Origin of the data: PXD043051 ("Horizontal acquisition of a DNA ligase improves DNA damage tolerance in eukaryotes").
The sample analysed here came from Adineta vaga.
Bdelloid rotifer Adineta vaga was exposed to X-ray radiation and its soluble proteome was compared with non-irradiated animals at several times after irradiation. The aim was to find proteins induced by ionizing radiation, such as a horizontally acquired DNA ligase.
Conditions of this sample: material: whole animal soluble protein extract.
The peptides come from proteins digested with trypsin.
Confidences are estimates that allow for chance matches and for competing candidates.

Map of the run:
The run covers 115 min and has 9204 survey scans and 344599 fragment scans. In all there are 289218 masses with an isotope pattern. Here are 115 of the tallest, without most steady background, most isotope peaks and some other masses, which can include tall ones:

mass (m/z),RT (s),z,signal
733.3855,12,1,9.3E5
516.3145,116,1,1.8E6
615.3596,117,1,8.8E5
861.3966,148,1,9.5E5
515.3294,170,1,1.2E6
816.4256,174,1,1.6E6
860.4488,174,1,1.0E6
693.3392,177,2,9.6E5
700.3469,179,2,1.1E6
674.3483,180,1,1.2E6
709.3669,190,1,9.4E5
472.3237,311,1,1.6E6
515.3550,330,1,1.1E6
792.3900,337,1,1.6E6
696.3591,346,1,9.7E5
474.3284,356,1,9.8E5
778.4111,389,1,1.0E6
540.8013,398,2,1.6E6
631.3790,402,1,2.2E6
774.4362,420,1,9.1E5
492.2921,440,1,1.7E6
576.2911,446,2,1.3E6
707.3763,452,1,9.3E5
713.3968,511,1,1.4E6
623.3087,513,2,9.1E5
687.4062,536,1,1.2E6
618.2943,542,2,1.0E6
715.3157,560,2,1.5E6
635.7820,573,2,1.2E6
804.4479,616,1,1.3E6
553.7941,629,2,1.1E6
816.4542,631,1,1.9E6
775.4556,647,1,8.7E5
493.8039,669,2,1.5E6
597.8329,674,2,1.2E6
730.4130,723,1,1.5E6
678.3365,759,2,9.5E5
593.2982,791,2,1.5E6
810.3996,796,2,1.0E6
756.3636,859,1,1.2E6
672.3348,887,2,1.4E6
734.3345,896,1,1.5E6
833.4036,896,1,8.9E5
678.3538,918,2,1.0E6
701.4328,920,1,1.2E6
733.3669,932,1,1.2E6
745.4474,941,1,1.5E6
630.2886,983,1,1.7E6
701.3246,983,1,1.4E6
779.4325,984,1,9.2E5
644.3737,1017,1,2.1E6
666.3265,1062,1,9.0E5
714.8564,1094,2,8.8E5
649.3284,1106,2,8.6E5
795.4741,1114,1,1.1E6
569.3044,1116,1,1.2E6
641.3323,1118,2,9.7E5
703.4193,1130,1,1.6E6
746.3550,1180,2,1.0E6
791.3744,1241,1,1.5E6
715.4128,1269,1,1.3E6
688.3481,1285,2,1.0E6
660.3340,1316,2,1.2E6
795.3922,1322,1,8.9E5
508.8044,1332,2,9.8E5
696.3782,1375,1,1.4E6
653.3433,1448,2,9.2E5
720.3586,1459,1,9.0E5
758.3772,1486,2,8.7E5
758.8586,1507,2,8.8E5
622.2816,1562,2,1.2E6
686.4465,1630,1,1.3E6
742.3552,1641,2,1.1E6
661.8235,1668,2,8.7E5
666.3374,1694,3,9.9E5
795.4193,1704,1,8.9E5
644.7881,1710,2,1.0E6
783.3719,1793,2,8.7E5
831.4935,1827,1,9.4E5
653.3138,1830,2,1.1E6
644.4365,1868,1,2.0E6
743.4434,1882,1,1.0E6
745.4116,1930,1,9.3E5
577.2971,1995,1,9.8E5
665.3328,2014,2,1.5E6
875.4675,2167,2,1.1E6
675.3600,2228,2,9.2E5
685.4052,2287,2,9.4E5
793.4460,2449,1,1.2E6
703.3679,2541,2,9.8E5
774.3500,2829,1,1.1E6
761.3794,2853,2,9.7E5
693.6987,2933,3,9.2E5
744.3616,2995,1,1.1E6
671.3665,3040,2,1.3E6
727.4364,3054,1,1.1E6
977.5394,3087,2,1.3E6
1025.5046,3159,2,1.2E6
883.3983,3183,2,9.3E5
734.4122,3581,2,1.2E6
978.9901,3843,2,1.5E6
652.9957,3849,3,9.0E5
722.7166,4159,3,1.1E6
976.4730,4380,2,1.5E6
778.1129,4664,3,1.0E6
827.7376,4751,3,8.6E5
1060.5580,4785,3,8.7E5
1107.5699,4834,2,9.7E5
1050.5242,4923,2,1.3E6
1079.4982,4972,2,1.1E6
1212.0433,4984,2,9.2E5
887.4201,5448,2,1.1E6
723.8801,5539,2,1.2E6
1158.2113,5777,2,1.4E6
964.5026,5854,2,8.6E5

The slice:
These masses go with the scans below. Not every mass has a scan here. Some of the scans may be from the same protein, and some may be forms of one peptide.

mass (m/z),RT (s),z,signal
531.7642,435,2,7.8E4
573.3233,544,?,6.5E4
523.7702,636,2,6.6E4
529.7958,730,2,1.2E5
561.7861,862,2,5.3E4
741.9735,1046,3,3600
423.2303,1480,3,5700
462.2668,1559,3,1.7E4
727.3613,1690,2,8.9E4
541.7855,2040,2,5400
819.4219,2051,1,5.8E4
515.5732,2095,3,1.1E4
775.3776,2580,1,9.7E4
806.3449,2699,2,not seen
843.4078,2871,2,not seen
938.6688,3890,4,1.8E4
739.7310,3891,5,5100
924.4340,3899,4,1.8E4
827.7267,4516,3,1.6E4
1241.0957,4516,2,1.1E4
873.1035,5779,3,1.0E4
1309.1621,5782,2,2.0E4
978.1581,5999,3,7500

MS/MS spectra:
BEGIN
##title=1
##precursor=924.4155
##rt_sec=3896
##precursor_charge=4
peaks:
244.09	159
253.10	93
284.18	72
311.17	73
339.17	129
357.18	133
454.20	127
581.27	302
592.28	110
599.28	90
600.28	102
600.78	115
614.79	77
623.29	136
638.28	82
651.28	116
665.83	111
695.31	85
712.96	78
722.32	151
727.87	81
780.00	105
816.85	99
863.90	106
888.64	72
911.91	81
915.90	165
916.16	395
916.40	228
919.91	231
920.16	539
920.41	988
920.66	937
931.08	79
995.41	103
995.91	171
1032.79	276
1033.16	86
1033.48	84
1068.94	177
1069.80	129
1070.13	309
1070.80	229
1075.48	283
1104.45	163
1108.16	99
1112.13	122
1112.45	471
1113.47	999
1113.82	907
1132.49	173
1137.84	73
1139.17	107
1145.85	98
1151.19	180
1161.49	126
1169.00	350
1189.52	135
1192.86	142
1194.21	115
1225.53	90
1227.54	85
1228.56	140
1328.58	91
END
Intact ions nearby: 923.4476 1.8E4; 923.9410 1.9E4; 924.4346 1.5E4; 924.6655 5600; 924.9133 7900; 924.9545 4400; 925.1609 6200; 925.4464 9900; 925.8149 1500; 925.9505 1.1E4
Labelled peaks:
- 284.18: y2+
- 651.28: y5+
- 722.32: y6+
- 995.41: y16++
- 1068.94: y17++
- 712.96: y17+++
- 1112.45: y18++
- 1169.00: y19++
- 1225.53: y20++
- 931.08: y23+++
- 1032.79: y26+++
- 1075.48: y27+++
- 1151.19: y29+++
- 244.09: b2+
- 357.18: b3+
- 599.28: b5+
- 623.29: b11++
- 1137.84: b29+++
- 339.17: b3-H2O+
- 454.20: b4-NH3+
- 581.27: b5-H2O+
- 638.28: b6-H2O+
- 1227.54: b11-H2O+
- 727.87: b13-NH3++
- 919.91: parent-H2O++++
- 920.16: parent-NH3++++
- 253.10: internal HD
- 920.41: parent-NH3++++ isotope
- 920.66: parent-NH3++++ 2nd isotope
- 995.91: y16++ isotope
Proposed peptide: ENLNQGFTHGFLLSFDNEQDRDTYMAHDDHK
Match probability: 90%

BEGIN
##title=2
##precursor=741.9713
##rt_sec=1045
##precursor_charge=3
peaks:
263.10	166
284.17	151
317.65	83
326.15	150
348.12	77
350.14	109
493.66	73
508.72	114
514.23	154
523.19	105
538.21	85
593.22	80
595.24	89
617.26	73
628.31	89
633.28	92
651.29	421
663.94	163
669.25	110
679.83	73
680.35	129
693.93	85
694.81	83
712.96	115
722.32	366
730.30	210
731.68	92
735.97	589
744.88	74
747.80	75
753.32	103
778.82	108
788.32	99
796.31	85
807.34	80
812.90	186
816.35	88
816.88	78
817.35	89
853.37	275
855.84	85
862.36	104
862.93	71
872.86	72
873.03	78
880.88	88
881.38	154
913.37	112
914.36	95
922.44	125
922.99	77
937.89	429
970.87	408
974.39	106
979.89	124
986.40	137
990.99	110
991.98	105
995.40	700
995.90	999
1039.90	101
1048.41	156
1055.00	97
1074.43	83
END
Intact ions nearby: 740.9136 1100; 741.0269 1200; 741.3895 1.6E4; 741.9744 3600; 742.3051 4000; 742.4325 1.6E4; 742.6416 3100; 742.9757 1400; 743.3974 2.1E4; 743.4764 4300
Compared with scan 1, the neutral mass is about 1470.74 Da lighter. Shared peaks include scan 1's y2+, y5+, y6+, y16++ and y17+++.
Labelled peaks:
- 284.17: y2+
- 514.23: y4+
- 651.29: y5+
- 326.15: y5++
- 722.32: y6+
- 853.37: y7+
- 508.72: y8++
- 694.81: y11++
- 816.35: y13++
- 880.88: y14++
- 937.89: y15++
- 995.40: y16++
- 663.94: y16+++
- 712.96: y17+++
- 350.14: b3+
- 593.22: b5+
- 855.84: b14++
- 913.37: b15++
- 970.87: b16++
- 633.28: y5-H2O+
- 807.34: y13-H2O++
- 986.40: y16-H2O++
- 974.39: b8-H2O+
- 778.82: b13-NH3++
- 735.97: parent-H2O+++
- 263.10: internal FD
- 881.38: y14++ isotope
- 995.90: y16++ isotope
Proposed peptide: SFDNEQDRDTYMAHDDHK
Match probability: 99%

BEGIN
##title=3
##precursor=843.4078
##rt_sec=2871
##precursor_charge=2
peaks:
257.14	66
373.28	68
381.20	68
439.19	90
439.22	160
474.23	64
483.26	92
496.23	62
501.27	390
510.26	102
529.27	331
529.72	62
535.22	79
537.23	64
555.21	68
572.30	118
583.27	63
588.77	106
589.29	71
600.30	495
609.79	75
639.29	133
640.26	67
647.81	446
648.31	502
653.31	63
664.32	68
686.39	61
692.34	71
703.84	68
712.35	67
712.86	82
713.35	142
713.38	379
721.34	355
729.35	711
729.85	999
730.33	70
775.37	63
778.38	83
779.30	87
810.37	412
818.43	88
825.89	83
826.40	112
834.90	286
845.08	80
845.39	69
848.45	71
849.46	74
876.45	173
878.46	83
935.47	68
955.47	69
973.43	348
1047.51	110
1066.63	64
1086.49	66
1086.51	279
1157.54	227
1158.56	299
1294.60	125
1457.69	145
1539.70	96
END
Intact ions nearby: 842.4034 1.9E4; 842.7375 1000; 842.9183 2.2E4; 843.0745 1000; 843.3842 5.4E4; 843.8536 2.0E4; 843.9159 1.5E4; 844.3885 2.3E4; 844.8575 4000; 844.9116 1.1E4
Labelled peaks:
- 439.22: y3+
- 510.26: y4+
- 639.29: y5+
- 810.37: y7+
- 973.43: y8+
- 1086.51: y9+
- 1157.54: y10+
- 1294.60: y11+
- 647.81: y11++
- 721.34: y12++
- 529.27: b4+
- 600.30: b5+
- 713.38: b6+
- 876.45: b7+
- 1047.51: b9+
- 588.77: b10++
- 1539.70: b13+
- 712.35: y12-H2O++
- 1158.56: b10-H2O+
- 501.27: a4+
- 572.30: a5+
- 848.45: a7+
- 834.90: parent-NH3++
- 648.31: y11++ isotope
- 712.86: y12-H2O++ isotope
- 849.46: a7+ isotope
Proposed peptide: MLFHALYGNEAYEK
Match probability: 99%
Likely co-fragmented peptide: NIPEEFHNDSELLK (2+, m/z 842.92): y3+ 373.28, b5+ 583.27, y7+ 818.43, y12+ 1457.69

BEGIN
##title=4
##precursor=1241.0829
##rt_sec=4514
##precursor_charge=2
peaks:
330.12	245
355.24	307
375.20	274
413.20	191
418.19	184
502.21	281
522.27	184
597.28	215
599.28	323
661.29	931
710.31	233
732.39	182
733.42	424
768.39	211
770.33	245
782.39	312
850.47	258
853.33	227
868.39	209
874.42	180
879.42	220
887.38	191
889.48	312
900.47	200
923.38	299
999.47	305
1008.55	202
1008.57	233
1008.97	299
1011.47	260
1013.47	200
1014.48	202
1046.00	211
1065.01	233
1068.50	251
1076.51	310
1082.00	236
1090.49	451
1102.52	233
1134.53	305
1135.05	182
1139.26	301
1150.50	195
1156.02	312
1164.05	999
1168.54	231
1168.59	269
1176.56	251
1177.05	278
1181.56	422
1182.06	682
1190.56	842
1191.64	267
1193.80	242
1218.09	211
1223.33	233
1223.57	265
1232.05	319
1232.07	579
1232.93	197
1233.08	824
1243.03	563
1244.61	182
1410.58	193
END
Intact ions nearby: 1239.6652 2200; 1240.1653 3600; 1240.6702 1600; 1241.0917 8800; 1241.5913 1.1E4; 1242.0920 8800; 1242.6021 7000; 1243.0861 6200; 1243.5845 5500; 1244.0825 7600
Labelled peaks:
- 661.29: y5+
- 923.38: y7+
- 1176.56: y20++
- 599.28: b5+
- 887.38: b8-NH3+
- 1232.07: parent-H2O++
Proposed peptide: ENLNQGFTHGFLLSFDNEQDR
Match probability: 60%
Close rivals: something else [40%]

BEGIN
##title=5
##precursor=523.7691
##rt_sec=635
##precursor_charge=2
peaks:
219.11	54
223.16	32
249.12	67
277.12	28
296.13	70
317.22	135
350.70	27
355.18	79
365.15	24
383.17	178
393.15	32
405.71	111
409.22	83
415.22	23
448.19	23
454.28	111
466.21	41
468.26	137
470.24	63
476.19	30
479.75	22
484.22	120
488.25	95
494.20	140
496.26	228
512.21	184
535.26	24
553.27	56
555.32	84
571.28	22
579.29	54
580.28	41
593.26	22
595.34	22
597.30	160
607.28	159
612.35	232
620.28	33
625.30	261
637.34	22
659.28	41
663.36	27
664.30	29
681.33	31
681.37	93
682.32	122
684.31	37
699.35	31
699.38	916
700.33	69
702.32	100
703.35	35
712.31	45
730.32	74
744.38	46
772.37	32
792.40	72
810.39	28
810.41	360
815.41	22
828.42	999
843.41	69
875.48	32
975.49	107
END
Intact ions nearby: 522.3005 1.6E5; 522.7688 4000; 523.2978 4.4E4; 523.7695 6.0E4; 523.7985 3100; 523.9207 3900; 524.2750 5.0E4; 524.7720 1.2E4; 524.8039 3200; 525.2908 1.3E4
Labelled peaks:
- 317.22: y3+
- 454.28: y4+
- 555.32: y5+
- 612.35: y6+
- 699.38: y7+
- 828.42: y8+
- 975.49: y9+
- 488.25: y9++
- 219.11: b2+
- 593.26: b6+
- 730.32: b7+
- 843.41: b8+
- 681.37: y7-H2O+
- 810.41: y8-H2O+
- 405.71: y8-H2O++
- 712.31: b7-H2O+
- 702.32: a7+
- 815.41: a8+
- 249.12: internal FE-CO
- 277.12: internal FE
- 296.13: internal GTH
- 383.17: internal SGTH
- 409.22: internal GTHI
Proposed peptide: AFESGTHIGK
Match probability: 99%

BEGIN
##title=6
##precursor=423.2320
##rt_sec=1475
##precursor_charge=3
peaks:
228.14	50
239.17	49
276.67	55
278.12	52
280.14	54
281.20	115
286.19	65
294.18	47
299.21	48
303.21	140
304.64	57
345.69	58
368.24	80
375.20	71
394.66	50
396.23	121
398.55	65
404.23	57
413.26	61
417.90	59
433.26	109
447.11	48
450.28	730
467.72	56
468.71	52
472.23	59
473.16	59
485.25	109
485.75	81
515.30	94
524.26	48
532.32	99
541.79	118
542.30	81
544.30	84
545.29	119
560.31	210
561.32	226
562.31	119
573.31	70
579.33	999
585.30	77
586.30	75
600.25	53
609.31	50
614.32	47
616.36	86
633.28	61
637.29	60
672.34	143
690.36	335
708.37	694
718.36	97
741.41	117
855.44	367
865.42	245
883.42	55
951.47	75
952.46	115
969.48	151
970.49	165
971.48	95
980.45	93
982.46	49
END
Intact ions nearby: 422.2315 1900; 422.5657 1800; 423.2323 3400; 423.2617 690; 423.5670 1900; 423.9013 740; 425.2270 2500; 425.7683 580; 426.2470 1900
Labelled peaks:
- 303.21: y2+
- 450.28: y3+
- 579.33: y4+
- 708.37: y5+
- 855.44: y6+
- 969.48: y7+
- 485.25: y7++
- 541.79: y8++
- 404.23: y9+++
- 299.21: b3+
- 413.26: b4+
- 560.31: b5+
- 286.19: y2-NH3+
- 433.26: y3-NH3+
- 561.32: y4-H2O+
- 690.36: y5-H2O+
- 951.47: y7-H2O+
- 952.46: y7-NH3+
- 281.20: b3-H2O+
- 396.23: b4-NH3+
- 542.30: b5-H2O+
- 672.34: b6-NH3+
- 532.32: a5+
- 375.20: internal LNF
- 970.49: y7+ isotope
Proposed peptide: GKLNFEEFKR
Match probability: 99%

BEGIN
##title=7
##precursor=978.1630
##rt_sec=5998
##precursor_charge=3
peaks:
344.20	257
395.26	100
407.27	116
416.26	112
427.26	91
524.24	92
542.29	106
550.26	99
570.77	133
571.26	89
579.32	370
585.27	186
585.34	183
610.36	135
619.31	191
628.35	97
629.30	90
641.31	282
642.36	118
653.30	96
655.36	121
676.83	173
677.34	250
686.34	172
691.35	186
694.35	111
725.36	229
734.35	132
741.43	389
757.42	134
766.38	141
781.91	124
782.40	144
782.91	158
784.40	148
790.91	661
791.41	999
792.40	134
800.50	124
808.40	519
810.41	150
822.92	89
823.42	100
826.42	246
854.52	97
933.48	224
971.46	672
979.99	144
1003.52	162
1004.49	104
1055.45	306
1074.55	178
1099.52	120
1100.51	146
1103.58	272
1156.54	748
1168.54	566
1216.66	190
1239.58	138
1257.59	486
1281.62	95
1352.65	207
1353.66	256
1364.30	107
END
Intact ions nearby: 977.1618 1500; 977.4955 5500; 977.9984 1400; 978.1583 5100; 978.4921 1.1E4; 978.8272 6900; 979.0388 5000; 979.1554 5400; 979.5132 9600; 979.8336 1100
Labelled peaks:
- 416.26: y3+
- 579.32: y4+
- 694.35: y5+
- 808.40: y6+
- 971.46: y7+
- 1099.52: y8+
- 550.26: y8++
- 1156.54: y9+
- 1257.59: y10+
- 629.30: y10++
- 790.91: y13++
- 826.42: y14++
- 619.31: b5+
- 766.38: b6+
- 1055.45: b8+
- 1168.54: b9+
- 1281.62: b10+
- 1352.65: b11+
- 677.34: y5-NH3+
- 1239.58: y10-H2O+
- 1353.66: y11-NH3+
- 676.83: y11-H2O++
- 781.91: y13-H2O++
- 782.40: y13-NH3++
- 344.20: b3-H2O+
- 610.36: internal PIITGQ
- 791.41: y13++ isotope
Proposed peptide: LTFEQFC[Carbamidomethyl]ELLAPIITGQYNDYQLR
Match probability: 99%

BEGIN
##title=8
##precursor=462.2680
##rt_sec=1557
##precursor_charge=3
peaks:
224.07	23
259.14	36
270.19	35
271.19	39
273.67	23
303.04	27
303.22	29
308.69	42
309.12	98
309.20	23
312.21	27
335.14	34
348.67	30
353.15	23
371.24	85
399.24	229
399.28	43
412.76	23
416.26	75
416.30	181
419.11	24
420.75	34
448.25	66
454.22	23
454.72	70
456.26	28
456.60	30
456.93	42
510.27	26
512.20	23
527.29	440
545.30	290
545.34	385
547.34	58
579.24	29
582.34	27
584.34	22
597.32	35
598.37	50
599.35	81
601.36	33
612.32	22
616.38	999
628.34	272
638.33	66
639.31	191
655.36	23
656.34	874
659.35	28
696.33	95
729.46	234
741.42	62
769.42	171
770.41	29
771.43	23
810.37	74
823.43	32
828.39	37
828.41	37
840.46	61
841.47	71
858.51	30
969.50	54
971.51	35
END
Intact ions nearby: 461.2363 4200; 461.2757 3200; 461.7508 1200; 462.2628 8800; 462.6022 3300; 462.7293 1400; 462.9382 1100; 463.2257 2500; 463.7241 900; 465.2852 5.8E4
Labelled peaks: no assignments
Proposed peptide: no reliable match

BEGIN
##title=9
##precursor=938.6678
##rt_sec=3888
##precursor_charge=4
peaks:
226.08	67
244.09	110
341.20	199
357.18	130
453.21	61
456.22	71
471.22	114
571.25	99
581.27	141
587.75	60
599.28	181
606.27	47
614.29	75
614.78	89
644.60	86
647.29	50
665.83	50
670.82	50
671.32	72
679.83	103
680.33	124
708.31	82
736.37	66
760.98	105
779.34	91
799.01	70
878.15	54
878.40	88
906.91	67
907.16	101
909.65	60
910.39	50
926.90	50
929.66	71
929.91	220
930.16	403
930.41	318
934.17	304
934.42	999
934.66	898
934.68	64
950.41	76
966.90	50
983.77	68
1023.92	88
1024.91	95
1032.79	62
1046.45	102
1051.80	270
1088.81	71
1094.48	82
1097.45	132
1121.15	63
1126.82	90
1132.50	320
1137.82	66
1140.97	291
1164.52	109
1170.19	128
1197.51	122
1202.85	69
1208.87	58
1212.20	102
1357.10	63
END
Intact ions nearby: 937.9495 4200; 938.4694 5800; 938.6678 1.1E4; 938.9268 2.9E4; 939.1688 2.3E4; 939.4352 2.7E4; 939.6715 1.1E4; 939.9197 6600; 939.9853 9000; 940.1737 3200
Labelled peaks:
- 341.20: y2+
- 456.22: y3+
- 571.25: y4+
- 708.31: y5+
- 779.34: y6+
- 910.39: y7+
- 587.75: y9++
- 644.60: y15+++
- 1023.92: y16++
- 1097.45: y17++
- 1140.97: y18++
- 760.98: y18+++
- 1197.51: y19++
- 983.77: y24+++
- 1032.79: y25+++
- 1051.80: y26+++
- 1094.48: y27+++
- 1132.50: y28+++
- 1170.19: y29+++
- 244.09: b2+
- 357.18: b3+
- 471.22: b4+
- 599.28: b5+
- 679.83: b12++
- 736.37: b13++
- 1137.82: b29+++
- 226.08: b2-H2O+
- 453.21: b4-H2O+
- 581.27: b5-H2O+
- 614.29: b11-H2O++
- 614.78: b11-NH3++
- 670.82: b12-H2O++
- 671.32: b12-NH3++
- 934.17: parent-H2O++++
- 934.42: parent-NH3++++
- 680.33: b12++ isotope
- 934.66: parent-NH3++++ isotope
Proposed peptide: ENLNQGFTHGFLLSFDNEQDRDTYMAHDDH[Carbamidomethyl]K
Match probability: 40%
Close rivals: ENLNQGFTHGFLLSFDNEQDRDTYMAHDDHK[Carbamidomethyl] [30%]; something else [30%]
Localization is not certain.

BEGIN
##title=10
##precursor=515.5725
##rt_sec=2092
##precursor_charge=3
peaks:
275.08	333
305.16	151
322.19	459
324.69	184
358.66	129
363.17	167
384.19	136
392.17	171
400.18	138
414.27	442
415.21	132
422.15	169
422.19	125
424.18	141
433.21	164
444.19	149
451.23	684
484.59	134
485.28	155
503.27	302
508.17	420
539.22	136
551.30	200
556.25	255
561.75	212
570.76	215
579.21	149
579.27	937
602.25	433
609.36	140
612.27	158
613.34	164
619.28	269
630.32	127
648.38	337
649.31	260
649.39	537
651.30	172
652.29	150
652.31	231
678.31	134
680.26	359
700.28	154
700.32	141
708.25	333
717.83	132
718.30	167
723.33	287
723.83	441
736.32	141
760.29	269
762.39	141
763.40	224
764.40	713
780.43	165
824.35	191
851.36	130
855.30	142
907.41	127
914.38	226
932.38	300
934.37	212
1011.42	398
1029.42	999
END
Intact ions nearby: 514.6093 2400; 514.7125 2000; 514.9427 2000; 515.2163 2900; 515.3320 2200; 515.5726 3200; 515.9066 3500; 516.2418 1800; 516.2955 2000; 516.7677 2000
Labelled peaks: no assignments
Proposed peptide: unidentified

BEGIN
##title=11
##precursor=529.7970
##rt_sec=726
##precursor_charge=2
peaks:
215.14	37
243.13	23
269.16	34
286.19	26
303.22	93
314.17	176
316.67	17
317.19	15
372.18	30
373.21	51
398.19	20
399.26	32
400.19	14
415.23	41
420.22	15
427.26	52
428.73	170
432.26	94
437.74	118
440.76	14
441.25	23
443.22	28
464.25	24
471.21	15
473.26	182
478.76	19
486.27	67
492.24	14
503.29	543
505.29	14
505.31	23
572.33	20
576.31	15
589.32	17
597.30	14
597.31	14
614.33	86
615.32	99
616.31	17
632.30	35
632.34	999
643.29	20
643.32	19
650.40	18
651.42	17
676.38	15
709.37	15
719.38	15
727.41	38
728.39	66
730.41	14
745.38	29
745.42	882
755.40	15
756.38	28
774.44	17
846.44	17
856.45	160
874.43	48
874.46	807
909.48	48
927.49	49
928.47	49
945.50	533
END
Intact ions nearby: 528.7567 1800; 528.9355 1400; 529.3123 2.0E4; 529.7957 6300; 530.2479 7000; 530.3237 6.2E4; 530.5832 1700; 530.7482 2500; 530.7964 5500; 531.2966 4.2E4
Labelled peaks:
- 303.22: y2+
- 432.26: y3+
- 503.29: y4+
- 632.34: y5+
- 316.67: y5++
- 745.42: y6+
- 373.21: y6++
- 874.46: y7+
- 437.74: y7++
- 945.50: y8+
- 473.26: y8++
- 314.17: b3+
- 427.26: b4+
- 756.38: b7+
- 286.19: y2-NH3+
- 415.23: y3-NH3+
- 486.27: y4-NH3+
- 614.33: y5-H2O+
- 615.32: y5-NH3+
- 727.41: y6-H2O+
- 728.39: y6-NH3+
- 856.45: y7-H2O+
- 428.73: y7-H2O++
- 927.49: y8-H2O+
- 928.47: y8-NH3+
- 464.25: y8-H2O++
- 399.26: a4+
- 215.14: internal EL-CO
- 243.13: internal EL
- 372.18: internal ELE
- 443.22: internal AELE
Proposed peptide: LAELEAEKR
Match probability: 99%

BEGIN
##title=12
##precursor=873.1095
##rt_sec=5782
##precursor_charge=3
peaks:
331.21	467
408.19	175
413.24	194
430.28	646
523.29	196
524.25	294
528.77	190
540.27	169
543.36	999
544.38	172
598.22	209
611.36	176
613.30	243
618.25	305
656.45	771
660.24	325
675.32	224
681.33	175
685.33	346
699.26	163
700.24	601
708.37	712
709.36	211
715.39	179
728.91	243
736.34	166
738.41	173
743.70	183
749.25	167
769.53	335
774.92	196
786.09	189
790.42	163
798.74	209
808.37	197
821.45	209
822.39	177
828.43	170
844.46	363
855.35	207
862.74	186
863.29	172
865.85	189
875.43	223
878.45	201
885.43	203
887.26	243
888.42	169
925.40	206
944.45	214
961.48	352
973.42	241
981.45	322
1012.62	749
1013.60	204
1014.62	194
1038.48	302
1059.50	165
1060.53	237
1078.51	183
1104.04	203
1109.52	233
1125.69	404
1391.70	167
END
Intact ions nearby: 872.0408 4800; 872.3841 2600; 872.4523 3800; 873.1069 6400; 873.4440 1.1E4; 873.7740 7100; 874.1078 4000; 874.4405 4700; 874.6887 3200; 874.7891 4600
Labelled peaks:
- 331.21: y3+
- 430.28: y4+
- 543.36: y5+
- 656.45: y6+
- 769.53: y7+
- 1012.62: y9+
- 1125.69: y10+
- 699.26: b7-H2O+
- 700.24: b7-NH3+
Proposed peptide: LDSDNDGYLNQQEIENLLLVVGR
Match probability: 90%

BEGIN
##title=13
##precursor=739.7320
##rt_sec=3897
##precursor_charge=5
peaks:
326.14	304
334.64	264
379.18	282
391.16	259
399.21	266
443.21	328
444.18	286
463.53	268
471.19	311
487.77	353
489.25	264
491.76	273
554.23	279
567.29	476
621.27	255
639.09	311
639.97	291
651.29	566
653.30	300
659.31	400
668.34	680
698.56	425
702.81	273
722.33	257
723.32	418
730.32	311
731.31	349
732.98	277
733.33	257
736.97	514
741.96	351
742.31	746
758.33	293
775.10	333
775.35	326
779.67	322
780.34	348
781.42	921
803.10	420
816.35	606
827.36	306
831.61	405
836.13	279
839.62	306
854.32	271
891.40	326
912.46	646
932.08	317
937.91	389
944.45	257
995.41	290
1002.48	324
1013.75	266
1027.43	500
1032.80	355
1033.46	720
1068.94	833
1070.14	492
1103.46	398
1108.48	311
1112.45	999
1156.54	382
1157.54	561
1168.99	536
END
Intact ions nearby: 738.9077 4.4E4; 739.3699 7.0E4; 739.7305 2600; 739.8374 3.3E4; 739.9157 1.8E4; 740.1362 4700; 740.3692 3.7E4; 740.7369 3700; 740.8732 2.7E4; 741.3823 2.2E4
The same neutral mass as scan 1, at another charge and at about the same time. Shared peaks include scan 1's y5+, y6+, y16++, y17++, y18++, y19++ and y26+++.
Labelled peaks:
- 651.29: y5+
- 326.14: y5++
- 722.33: y6+
- 463.53: y11+++
- 816.35: y13++
- 937.91: y15++
- 995.41: y16++
- 1068.94: y17++
- 1112.45: y18++
- 741.96: y18+++
- 1168.99: y19++
- 779.67: y19+++
- 1032.80: y26+++
- 1103.46: y18-H2O++
- 443.21: internal GFTH
Proposed peptide: ENLNQGFTHGFLLSFDNEQDRDTYMAHDDHK
Match probability: 90%
Likely co-fragmented peptide: SSFDEMITGTSFR (2+, m/z 739.34): y5+ 567.29, y6+ 668.34, y7+ 781.42, y10+ 1156.54

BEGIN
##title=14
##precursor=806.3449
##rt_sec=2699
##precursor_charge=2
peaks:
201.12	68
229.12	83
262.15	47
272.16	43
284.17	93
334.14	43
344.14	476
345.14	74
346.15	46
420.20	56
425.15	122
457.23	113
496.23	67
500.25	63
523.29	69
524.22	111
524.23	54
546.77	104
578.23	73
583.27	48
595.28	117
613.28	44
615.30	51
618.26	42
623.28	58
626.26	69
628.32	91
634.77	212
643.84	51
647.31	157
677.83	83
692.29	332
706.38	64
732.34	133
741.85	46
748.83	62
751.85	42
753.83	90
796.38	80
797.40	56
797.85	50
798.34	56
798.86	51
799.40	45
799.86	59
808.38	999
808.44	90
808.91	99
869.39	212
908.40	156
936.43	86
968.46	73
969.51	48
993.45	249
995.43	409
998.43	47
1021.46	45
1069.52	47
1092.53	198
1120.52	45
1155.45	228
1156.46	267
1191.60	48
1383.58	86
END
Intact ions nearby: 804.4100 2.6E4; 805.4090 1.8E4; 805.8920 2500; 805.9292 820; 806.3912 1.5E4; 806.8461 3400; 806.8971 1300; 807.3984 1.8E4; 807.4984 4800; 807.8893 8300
Labelled peaks: no assignments
Proposed peptide: no confident match

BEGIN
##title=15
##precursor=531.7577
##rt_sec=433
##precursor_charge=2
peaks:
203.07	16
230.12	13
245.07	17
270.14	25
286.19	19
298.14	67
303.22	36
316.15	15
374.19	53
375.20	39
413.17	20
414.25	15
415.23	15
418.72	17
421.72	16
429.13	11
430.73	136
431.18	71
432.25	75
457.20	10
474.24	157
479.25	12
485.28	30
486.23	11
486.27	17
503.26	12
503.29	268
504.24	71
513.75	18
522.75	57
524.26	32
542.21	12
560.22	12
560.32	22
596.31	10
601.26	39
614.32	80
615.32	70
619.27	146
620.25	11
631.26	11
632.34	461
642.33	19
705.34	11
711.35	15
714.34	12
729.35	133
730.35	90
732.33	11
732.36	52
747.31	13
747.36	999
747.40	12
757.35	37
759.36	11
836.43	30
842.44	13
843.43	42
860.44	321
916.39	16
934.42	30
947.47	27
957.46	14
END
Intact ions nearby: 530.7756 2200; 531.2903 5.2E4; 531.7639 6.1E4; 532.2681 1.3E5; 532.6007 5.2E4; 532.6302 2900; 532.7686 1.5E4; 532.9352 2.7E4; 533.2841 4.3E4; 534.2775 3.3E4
Labelled peaks:
- 303.22: y2+
- 432.25: y3+
- 503.29: y4+
- 632.34: y5+
- 747.36: y6+
- 374.19: y6++
- 860.44: y7+
- 430.73: y7++
- 947.47: y8+
- 474.24: y8++
- 203.07: b2+
- 316.15: b3+
- 431.18: b4+
- 560.22: b5+
- 631.26: b6+
- 916.39: b8+
- 286.19: y2-NH3+
- 414.25: y3-H2O+
- 415.23: y3-NH3+
- 485.28: y4-H2O+
- 486.27: y4-NH3+
- 614.32: y5-H2O+
- 615.32: y5-NH3+
- 729.35: y6-H2O+
- 730.35: y6-NH3+
- 842.44: y7-H2O+
- 843.43: y7-NH3+
- 421.72: y7-H2O++
- 298.14: b3-H2O+
- 413.17: b4-H2O+
- 542.21: b5-H2O+
- 522.75: parent-H2O++
- 486.23: internal EAER
Proposed peptide: DSLDEAERK
Match probability: 99%

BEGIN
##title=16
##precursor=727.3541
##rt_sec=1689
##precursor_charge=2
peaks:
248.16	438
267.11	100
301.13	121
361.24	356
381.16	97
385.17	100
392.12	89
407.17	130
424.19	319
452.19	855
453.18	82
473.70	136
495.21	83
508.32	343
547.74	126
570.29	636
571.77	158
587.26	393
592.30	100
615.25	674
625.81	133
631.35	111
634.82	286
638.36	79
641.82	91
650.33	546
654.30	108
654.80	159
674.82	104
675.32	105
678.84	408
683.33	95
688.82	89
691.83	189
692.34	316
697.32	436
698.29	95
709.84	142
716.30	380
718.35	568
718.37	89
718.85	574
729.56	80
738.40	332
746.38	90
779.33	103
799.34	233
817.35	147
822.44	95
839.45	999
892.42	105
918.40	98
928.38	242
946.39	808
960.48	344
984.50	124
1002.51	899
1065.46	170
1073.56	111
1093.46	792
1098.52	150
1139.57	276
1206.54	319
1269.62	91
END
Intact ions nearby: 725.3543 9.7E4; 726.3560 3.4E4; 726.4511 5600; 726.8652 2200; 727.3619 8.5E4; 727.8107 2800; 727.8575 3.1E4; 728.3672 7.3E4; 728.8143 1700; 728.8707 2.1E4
Labelled peaks:
- 248.16: y2+
- 361.24: y3+
- 508.32: y4+
- 738.40: y6+
- 839.45: y7+
- 1002.51: y8+
- 1139.57: y9+
- 570.29: y9++
- 634.82: y10++
- 691.83: y11++
- 452.19: b4+
- 615.25: b5+
- 716.30: b6+
- 817.35: b7+
- 946.39: b8+
- 473.70: b8++
- 1093.46: b9+
- 1206.54: b10+
- 654.30: b11++
- 984.50: y8-H2O+
- 625.81: y10-H2O++
- 683.33: y11-NH3++
- 698.29: b6-H2O+
- 799.34: b7-H2O+
- 928.38: b8-H2O+
- 424.19: a4+
- 587.26: a5+
- 918.40: a8+
- 1065.46: a9+
- 718.35: parent-H2O++
- 718.85: parent-NH3++
- 267.11: internal EH
- 301.13: internal HY
- 495.21: internal YTTE
- 654.80: b11++ isotope
Proposed peptide: ANEHYTTEFITK
Match probability: 99%

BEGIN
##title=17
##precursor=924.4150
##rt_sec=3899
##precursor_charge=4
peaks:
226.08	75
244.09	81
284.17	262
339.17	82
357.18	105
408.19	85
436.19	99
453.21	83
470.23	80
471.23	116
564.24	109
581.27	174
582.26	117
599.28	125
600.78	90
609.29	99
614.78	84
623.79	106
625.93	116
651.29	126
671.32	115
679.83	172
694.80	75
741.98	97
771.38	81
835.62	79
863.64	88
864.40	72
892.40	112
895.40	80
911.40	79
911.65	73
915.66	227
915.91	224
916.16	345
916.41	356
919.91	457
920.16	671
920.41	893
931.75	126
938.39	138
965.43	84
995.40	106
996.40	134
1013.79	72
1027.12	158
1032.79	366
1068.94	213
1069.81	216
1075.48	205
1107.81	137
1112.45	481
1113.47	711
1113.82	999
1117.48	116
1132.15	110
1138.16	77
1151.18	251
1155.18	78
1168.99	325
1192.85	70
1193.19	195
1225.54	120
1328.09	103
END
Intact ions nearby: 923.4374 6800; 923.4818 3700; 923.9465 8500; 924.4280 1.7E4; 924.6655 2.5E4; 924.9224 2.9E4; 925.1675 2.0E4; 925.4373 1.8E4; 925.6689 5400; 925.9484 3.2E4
Same precursor as scan 1 and at about the same time. Shared peaks include that scan's y16++, y17++, y18++, y19++, y20++, y26+++, y27+++ and y29+++.
Labelled peaks:
- 284.17: y2+
- 651.29: y5+
- 1117.48: y9+
- 694.80: y11++
- 995.40: y16++
- 1068.94: y17++
- 1112.45: y18++
- 741.98: y18+++
- 1168.99: y19++
- 1225.54: y20++
- 1013.79: y25+++
- 1032.79: y26+++
- 1075.48: y27+++
- 1113.47: y28+++
- 1151.18: y29+++
- 863.64: y29++++
- 244.09: b2+
- 357.18: b3+
- 471.23: b4+
- 599.28: b5+
- 679.83: b12++
- 226.08: b2-H2O+
- 339.17: b3-H2O+
- 453.21: b4-H2O+
- 581.27: b5-H2O+
- 614.78: b11-NH3++
- 671.32: b12-NH3++
- 771.38: b14-NH3++
- 919.91: parent-H2O++++
- 920.16: parent-NH3++++
- 470.23: internal NLNQ
- 920.41: parent-NH3++++ isotope
Proposed peptide: ENLNQGFTHGFLLSFDNEQDRDTYMAHDDHK
Match probability: 90%

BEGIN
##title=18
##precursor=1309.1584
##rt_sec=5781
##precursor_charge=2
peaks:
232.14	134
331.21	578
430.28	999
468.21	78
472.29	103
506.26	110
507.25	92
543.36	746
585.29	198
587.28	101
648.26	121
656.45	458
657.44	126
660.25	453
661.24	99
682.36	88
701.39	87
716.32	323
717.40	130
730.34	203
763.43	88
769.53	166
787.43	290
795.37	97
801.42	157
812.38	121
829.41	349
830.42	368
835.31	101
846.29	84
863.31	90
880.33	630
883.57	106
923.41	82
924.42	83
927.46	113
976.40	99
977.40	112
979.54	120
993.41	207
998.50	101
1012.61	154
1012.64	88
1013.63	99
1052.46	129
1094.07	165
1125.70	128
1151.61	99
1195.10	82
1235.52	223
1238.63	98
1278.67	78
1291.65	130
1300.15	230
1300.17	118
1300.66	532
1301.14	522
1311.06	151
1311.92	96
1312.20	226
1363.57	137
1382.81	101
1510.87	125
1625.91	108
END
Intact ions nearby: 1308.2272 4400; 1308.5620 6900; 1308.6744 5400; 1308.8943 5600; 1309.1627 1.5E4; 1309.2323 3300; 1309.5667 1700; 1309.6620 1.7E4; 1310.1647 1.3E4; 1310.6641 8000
The same neutral mass as scan 12, in a different charge state and at about the same time. Recurring here: that scan's y3+, y4+, y5+, y6+, y7+, y9+ and y10+.
Labelled peaks:
- 232.14: y2+
- 331.21: y3+
- 430.28: y4+
- 543.36: y5+
- 656.45: y6+
- 769.53: y7+
- 883.57: y8+
- 1012.61: y9+
- 1125.70: y10+
- 1382.81: y12+
- 1510.87: y13+
- 979.54: y17++
- 1094.07: y19++
- 1151.61: y20++
- 1195.10: y21++
- 660.25: b6+
- 880.33: b8+
- 993.41: b9+
- 1235.52: b11+
- 1363.57: b12+
- 863.31: b8-NH3+
- 976.40: b9-NH3+
- 1300.15: parent-H2O++
- 1300.66: parent-NH3++
- 977.40: b9-NH3+ isotope
Proposed peptide: LDSDNDGYLNQQEIENLLLVVGR
Match probability: 99%

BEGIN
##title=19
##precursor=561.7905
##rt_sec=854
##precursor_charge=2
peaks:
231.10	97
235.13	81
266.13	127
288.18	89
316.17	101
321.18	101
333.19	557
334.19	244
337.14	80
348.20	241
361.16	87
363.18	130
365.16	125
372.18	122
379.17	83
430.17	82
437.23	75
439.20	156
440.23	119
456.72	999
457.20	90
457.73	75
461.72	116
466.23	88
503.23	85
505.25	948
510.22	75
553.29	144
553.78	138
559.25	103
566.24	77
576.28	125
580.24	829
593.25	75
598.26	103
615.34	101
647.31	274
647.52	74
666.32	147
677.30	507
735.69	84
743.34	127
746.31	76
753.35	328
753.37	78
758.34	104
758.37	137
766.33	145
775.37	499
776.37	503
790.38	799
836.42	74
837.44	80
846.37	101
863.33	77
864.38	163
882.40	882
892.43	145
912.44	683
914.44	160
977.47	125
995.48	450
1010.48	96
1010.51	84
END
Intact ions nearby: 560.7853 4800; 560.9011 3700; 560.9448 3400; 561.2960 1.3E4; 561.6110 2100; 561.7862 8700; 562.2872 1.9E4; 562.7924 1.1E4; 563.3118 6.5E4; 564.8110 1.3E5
Labelled peaks:
- 333.19: y2+
- 576.28: y4+
- 647.31: y5+
- 775.37: y6+
- 912.44: y7+
- 456.72: y7++
- 505.25: y8++
- 348.20: b3+
- 790.38: b7+
- 316.17: y2-NH3+
- 559.25: y4-NH3+
- 758.34: y6-NH3+
- 363.18: internal PHQ
- 430.17: internal QDW
- 677.30: internal PHQAQD
- 776.37: y6+ isotope
Proposed peptide: LPHQAQDWK
Match probability: 99%
Likely co-fragmented peptide: KLESATGFDR (2+, m/z 562.29): y6+ 666.32, y7+ 753.35, y8+ 882.40, y9+ 995.48

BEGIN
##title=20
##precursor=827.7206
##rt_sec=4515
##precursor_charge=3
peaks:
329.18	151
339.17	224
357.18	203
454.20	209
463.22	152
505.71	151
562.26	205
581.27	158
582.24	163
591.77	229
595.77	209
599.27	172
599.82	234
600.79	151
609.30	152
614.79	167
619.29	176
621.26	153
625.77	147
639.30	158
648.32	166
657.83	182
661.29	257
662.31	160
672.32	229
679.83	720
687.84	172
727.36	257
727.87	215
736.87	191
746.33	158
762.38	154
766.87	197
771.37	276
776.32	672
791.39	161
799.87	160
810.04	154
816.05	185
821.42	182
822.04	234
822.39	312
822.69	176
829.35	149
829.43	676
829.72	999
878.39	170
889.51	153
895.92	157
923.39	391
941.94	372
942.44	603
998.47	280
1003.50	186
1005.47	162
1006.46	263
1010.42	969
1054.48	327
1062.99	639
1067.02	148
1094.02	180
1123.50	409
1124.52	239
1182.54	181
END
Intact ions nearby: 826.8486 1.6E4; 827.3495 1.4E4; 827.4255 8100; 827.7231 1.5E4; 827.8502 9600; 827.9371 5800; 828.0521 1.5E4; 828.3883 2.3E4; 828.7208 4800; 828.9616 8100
Against scan 17, this peptide measures about 1213.49 Da lighter. Recurring here: that scan's b3+ and b12++. Moved by the same mass, divided by the ion's charge: scan 17's y18++ to 505.71 (y8++ here), y19++ to 562.26 (y9++ here).
Labelled peaks:
- 661.29: y5+
- 776.32: y6+
- 923.39: y7+
- 1010.42: y8+
- 505.71: y8++
- 1123.50: y9+
- 562.26: y9++
- 941.94: y16++
- 1062.99: y18++
- 357.18: b3+
- 679.83: b12++
- 1054.48: y18-NH3++
- 339.17: b3-H2O+
- 454.20: b4-NH3+
- 581.27: b5-H2O+
- 727.36: b13-H2O++
- 771.37: b14-NH3++
- 329.18: a3+
- 822.04: parent-NH3+++
- 463.22: internal LSFD
- 942.44: y16++ isotope
Proposed peptide: ENLNQGFTHGFLLSFDNEQDR
Match probability: 90%

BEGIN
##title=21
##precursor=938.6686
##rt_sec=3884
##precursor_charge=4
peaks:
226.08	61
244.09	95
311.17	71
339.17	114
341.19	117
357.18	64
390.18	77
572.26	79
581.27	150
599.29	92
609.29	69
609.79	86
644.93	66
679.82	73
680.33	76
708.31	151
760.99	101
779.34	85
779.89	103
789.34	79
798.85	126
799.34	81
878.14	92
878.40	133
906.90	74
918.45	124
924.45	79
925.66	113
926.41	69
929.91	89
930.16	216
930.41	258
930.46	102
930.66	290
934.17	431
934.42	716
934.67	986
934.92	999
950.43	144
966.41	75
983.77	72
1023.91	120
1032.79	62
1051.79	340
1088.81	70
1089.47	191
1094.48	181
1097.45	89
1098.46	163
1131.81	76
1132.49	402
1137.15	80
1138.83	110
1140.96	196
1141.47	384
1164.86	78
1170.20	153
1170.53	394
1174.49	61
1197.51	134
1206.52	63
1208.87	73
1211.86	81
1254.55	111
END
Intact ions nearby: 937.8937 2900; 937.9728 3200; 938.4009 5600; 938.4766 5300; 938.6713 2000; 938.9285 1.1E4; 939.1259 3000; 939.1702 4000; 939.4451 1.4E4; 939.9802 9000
Labelled peaks:
- 341.19: y2+
- 708.31: y5+
- 779.34: y6+
- 390.18: y6++
- 1174.49: y9+
- 966.41: y15++
- 1023.91: y16++
- 1097.45: y17++
- 1140.96: y18++
- 760.99: y18+++
- 1197.51: y19++
- 983.77: y24+++
- 1032.79: y25+++
- 1051.79: y26+++
- 1094.48: y27+++
- 1132.49: y28+++
- 1170.20: y29+++
- 244.09: b2+
- 357.18: b3+
- 599.29: b5+
- 679.82: b12++
- 779.89: b14++
- 226.08: b2-H2O+
- 339.17: b3-H2O+
- 581.27: b5-H2O+
- 934.17: parent-H2O++++
- 934.42: parent-NH3++++
- 680.33: b12++ isotope
- 934.67: parent-NH3++++ isotope
- 934.92: parent-NH3++++ 2nd isotope
- 1141.47: y18++ isotope
- 1170.53: y29+++ isotope
Proposed peptide: ENLNQGFTHGFLLSFDNEQDRDTYMAHDDHK[Carbamidomethyl]
Match probability: 35%
Close rivals: ENLNQGFTHGFLLSFDNEQDRDTYMAHDDH[Carbamidomethyl]K [35%]; something else [30%]
Localization is not certain.

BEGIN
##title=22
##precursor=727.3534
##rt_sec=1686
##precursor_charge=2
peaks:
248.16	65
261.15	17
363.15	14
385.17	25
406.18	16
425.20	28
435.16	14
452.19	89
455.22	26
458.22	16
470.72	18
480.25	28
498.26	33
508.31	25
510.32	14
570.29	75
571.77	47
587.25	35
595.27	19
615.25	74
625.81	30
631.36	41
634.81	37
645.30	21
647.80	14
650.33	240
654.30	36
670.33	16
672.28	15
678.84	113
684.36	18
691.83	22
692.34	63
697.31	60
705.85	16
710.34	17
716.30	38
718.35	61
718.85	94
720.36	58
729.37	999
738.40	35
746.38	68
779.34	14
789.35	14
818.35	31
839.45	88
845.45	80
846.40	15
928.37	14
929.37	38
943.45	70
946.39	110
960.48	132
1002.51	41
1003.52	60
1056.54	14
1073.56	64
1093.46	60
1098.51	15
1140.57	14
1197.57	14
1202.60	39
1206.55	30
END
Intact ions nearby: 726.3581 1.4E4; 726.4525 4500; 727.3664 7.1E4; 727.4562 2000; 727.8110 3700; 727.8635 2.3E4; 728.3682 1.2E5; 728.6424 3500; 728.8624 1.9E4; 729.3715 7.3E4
The same precursor as scan 16 and at about the same time. The peaks in common include scan 16's y2+, y4+, y6+, y7+, y8+, y9++, y10++ and y11++.
Labelled peaks:
- 248.16: y2+
- 508.31: y4+
- 738.40: y6+
- 839.45: y7+
- 1002.51: y8+
- 570.29: y9++
- 634.81: y10++
- 691.83: y11++
- 452.19: b4+
- 615.25: b5+
- 716.30: b6+
- 946.39: b8+
- 1093.46: b9+
- 1206.55: b10+
- 654.30: b11++
- 625.81: y10-H2O++
- 435.16: b4-NH3+
- 928.37: b8-H2O+
- 929.37: b8-NH3+
- 645.30: b11-H2O++
- 587.25: a5+
- 718.35: parent-H2O++
- 718.85: parent-NH3++
Proposed peptide: ANEHYTTEFITK
Match probability: 99%

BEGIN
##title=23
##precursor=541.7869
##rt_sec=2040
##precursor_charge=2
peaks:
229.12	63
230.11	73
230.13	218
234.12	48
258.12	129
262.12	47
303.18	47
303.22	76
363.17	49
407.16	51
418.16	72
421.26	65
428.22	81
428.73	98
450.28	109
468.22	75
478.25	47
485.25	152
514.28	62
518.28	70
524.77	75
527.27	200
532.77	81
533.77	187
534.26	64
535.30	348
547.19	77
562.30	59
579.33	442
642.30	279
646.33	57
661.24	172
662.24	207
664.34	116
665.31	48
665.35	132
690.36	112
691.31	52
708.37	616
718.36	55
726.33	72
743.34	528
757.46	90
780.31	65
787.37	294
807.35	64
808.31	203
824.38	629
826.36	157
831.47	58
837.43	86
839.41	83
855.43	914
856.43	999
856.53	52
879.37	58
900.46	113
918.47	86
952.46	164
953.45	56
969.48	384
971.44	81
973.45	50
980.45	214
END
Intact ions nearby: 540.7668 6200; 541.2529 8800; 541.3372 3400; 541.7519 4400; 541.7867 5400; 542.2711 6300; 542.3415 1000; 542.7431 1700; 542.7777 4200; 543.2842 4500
Compared with scan 6, this peptide measures about 185.11 Da lighter. Shared peaks include scan 6's y2+, y3+, y4+, y5+, y6+, y7+ and y7++.
Labelled peaks:
- 303.22: y2+
- 450.28: y3+
- 579.33: y4+
- 708.37: y5+
- 855.43: y6+
- 428.22: y6++
- 969.48: y7+
- 485.25: y7++
- 562.30: y4-NH3+
- 690.36: y5-H2O+
- 837.43: y6-H2O+
- 952.46: y7-NH3+
- 532.77: parent-H2O++
- 856.43: y6+ isotope
Proposed peptide: LNFEEFKR
Match probability: 98%

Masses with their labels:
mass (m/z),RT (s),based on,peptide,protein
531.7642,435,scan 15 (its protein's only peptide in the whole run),DSLDEAERK,Calreticulin (A0A818LTX8) (rests on one peptide)
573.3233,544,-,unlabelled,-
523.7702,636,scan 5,AFESGTHIGK,Stress-response A/B barrel domain-containing protein (A0A814H3M9)
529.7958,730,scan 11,LAELEAEKR,Mitochondrial ATPase inhibitor (A0A814LC86)
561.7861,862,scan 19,LPHQAQDWK,EF-hand domain-containing protein (A0A814UQZ3)
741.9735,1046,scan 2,SFDNEQDRDTYMAHDDHK,Stress-response A/B barrel domain-containing protein (A0A814H3M9)
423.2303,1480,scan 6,GKLNFEEFKR,EF-hand domain-containing protein (A0A814UQZ3)
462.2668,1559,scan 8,unlabelled,-
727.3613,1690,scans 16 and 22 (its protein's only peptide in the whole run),ANEHYTTEFITK,ATP-dependent 6-phosphofructokinase (A0A814AA93) (rests on one peptide)
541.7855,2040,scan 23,LNFEEFKR,EF-hand domain-containing protein (A0A814UQZ3)
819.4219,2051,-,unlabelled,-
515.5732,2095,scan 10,unlabelled,-
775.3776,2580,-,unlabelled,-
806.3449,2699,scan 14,unlabelled,-
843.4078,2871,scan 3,MLFHALYGNEAYEK,EF-hand domain-containing protein (A0A814UQZ3)
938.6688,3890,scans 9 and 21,ENLNQGFTHGFLLSFDNEQDRDTYMAHDDH[Carbamidomethyl]K (only a guess),"Stress-response A/B barrel domain-containing protein (A0A814H3M9), if the peptide is right"
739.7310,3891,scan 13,ENLNQGFTHGFLLSFDNEQDRDTYMAHDDHK,Stress-response A/B barrel domain-containing protein (A0A814H3M9)
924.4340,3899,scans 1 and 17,ENLNQGFTHGFLLSFDNEQDRDTYMAHDDHK,Stress-response A/B barrel domain-containing protein (A0A814H3M9)
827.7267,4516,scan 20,ENLNQGFTHGFLLSFDNEQDR,Stress-response A/B barrel domain-containing protein (A0A814H3M9)
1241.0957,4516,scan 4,ENLNQGFTHGFLLSFDNEQDR (uncertain),"Stress-response A/B barrel domain-containing protein (A0A814H3M9), if the peptide is right"
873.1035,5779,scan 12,LDSDNDGYLNQQEIENLLLVVGR,a variant or close relative of EF-hand domain-containing protein (A0A814UQZ3)
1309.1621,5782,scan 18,LDSDNDGYLNQQEIENLLLVVGR,a variant or close relative of EF-hand domain-containing protein (A0A814UQZ3)
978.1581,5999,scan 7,LTFEQFC[Carbamidomethyl]ELLAPIITGQYNDYQLR,EF-hand domain-containing protein (A0A814UQZ3)

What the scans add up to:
- Scans 1, 2, 5, 13, 17 and 20: 4 peptides of Stress-response A/B barrel domain-containing protein (EDS130_LOCUS15098, A0A814H3M9, Adineta ricciae). These scans cover residues 49-89 of its 110 residues. Scans 4, 9 and 21 may belong here too.
- Scans 3, 6, 7, 12, 18, 19 and 23: 6 peptides of EF-hand domain-containing protein (EDS130_LOCUS24134, A0A814UQZ3, Adineta ricciae) or of its close relatives.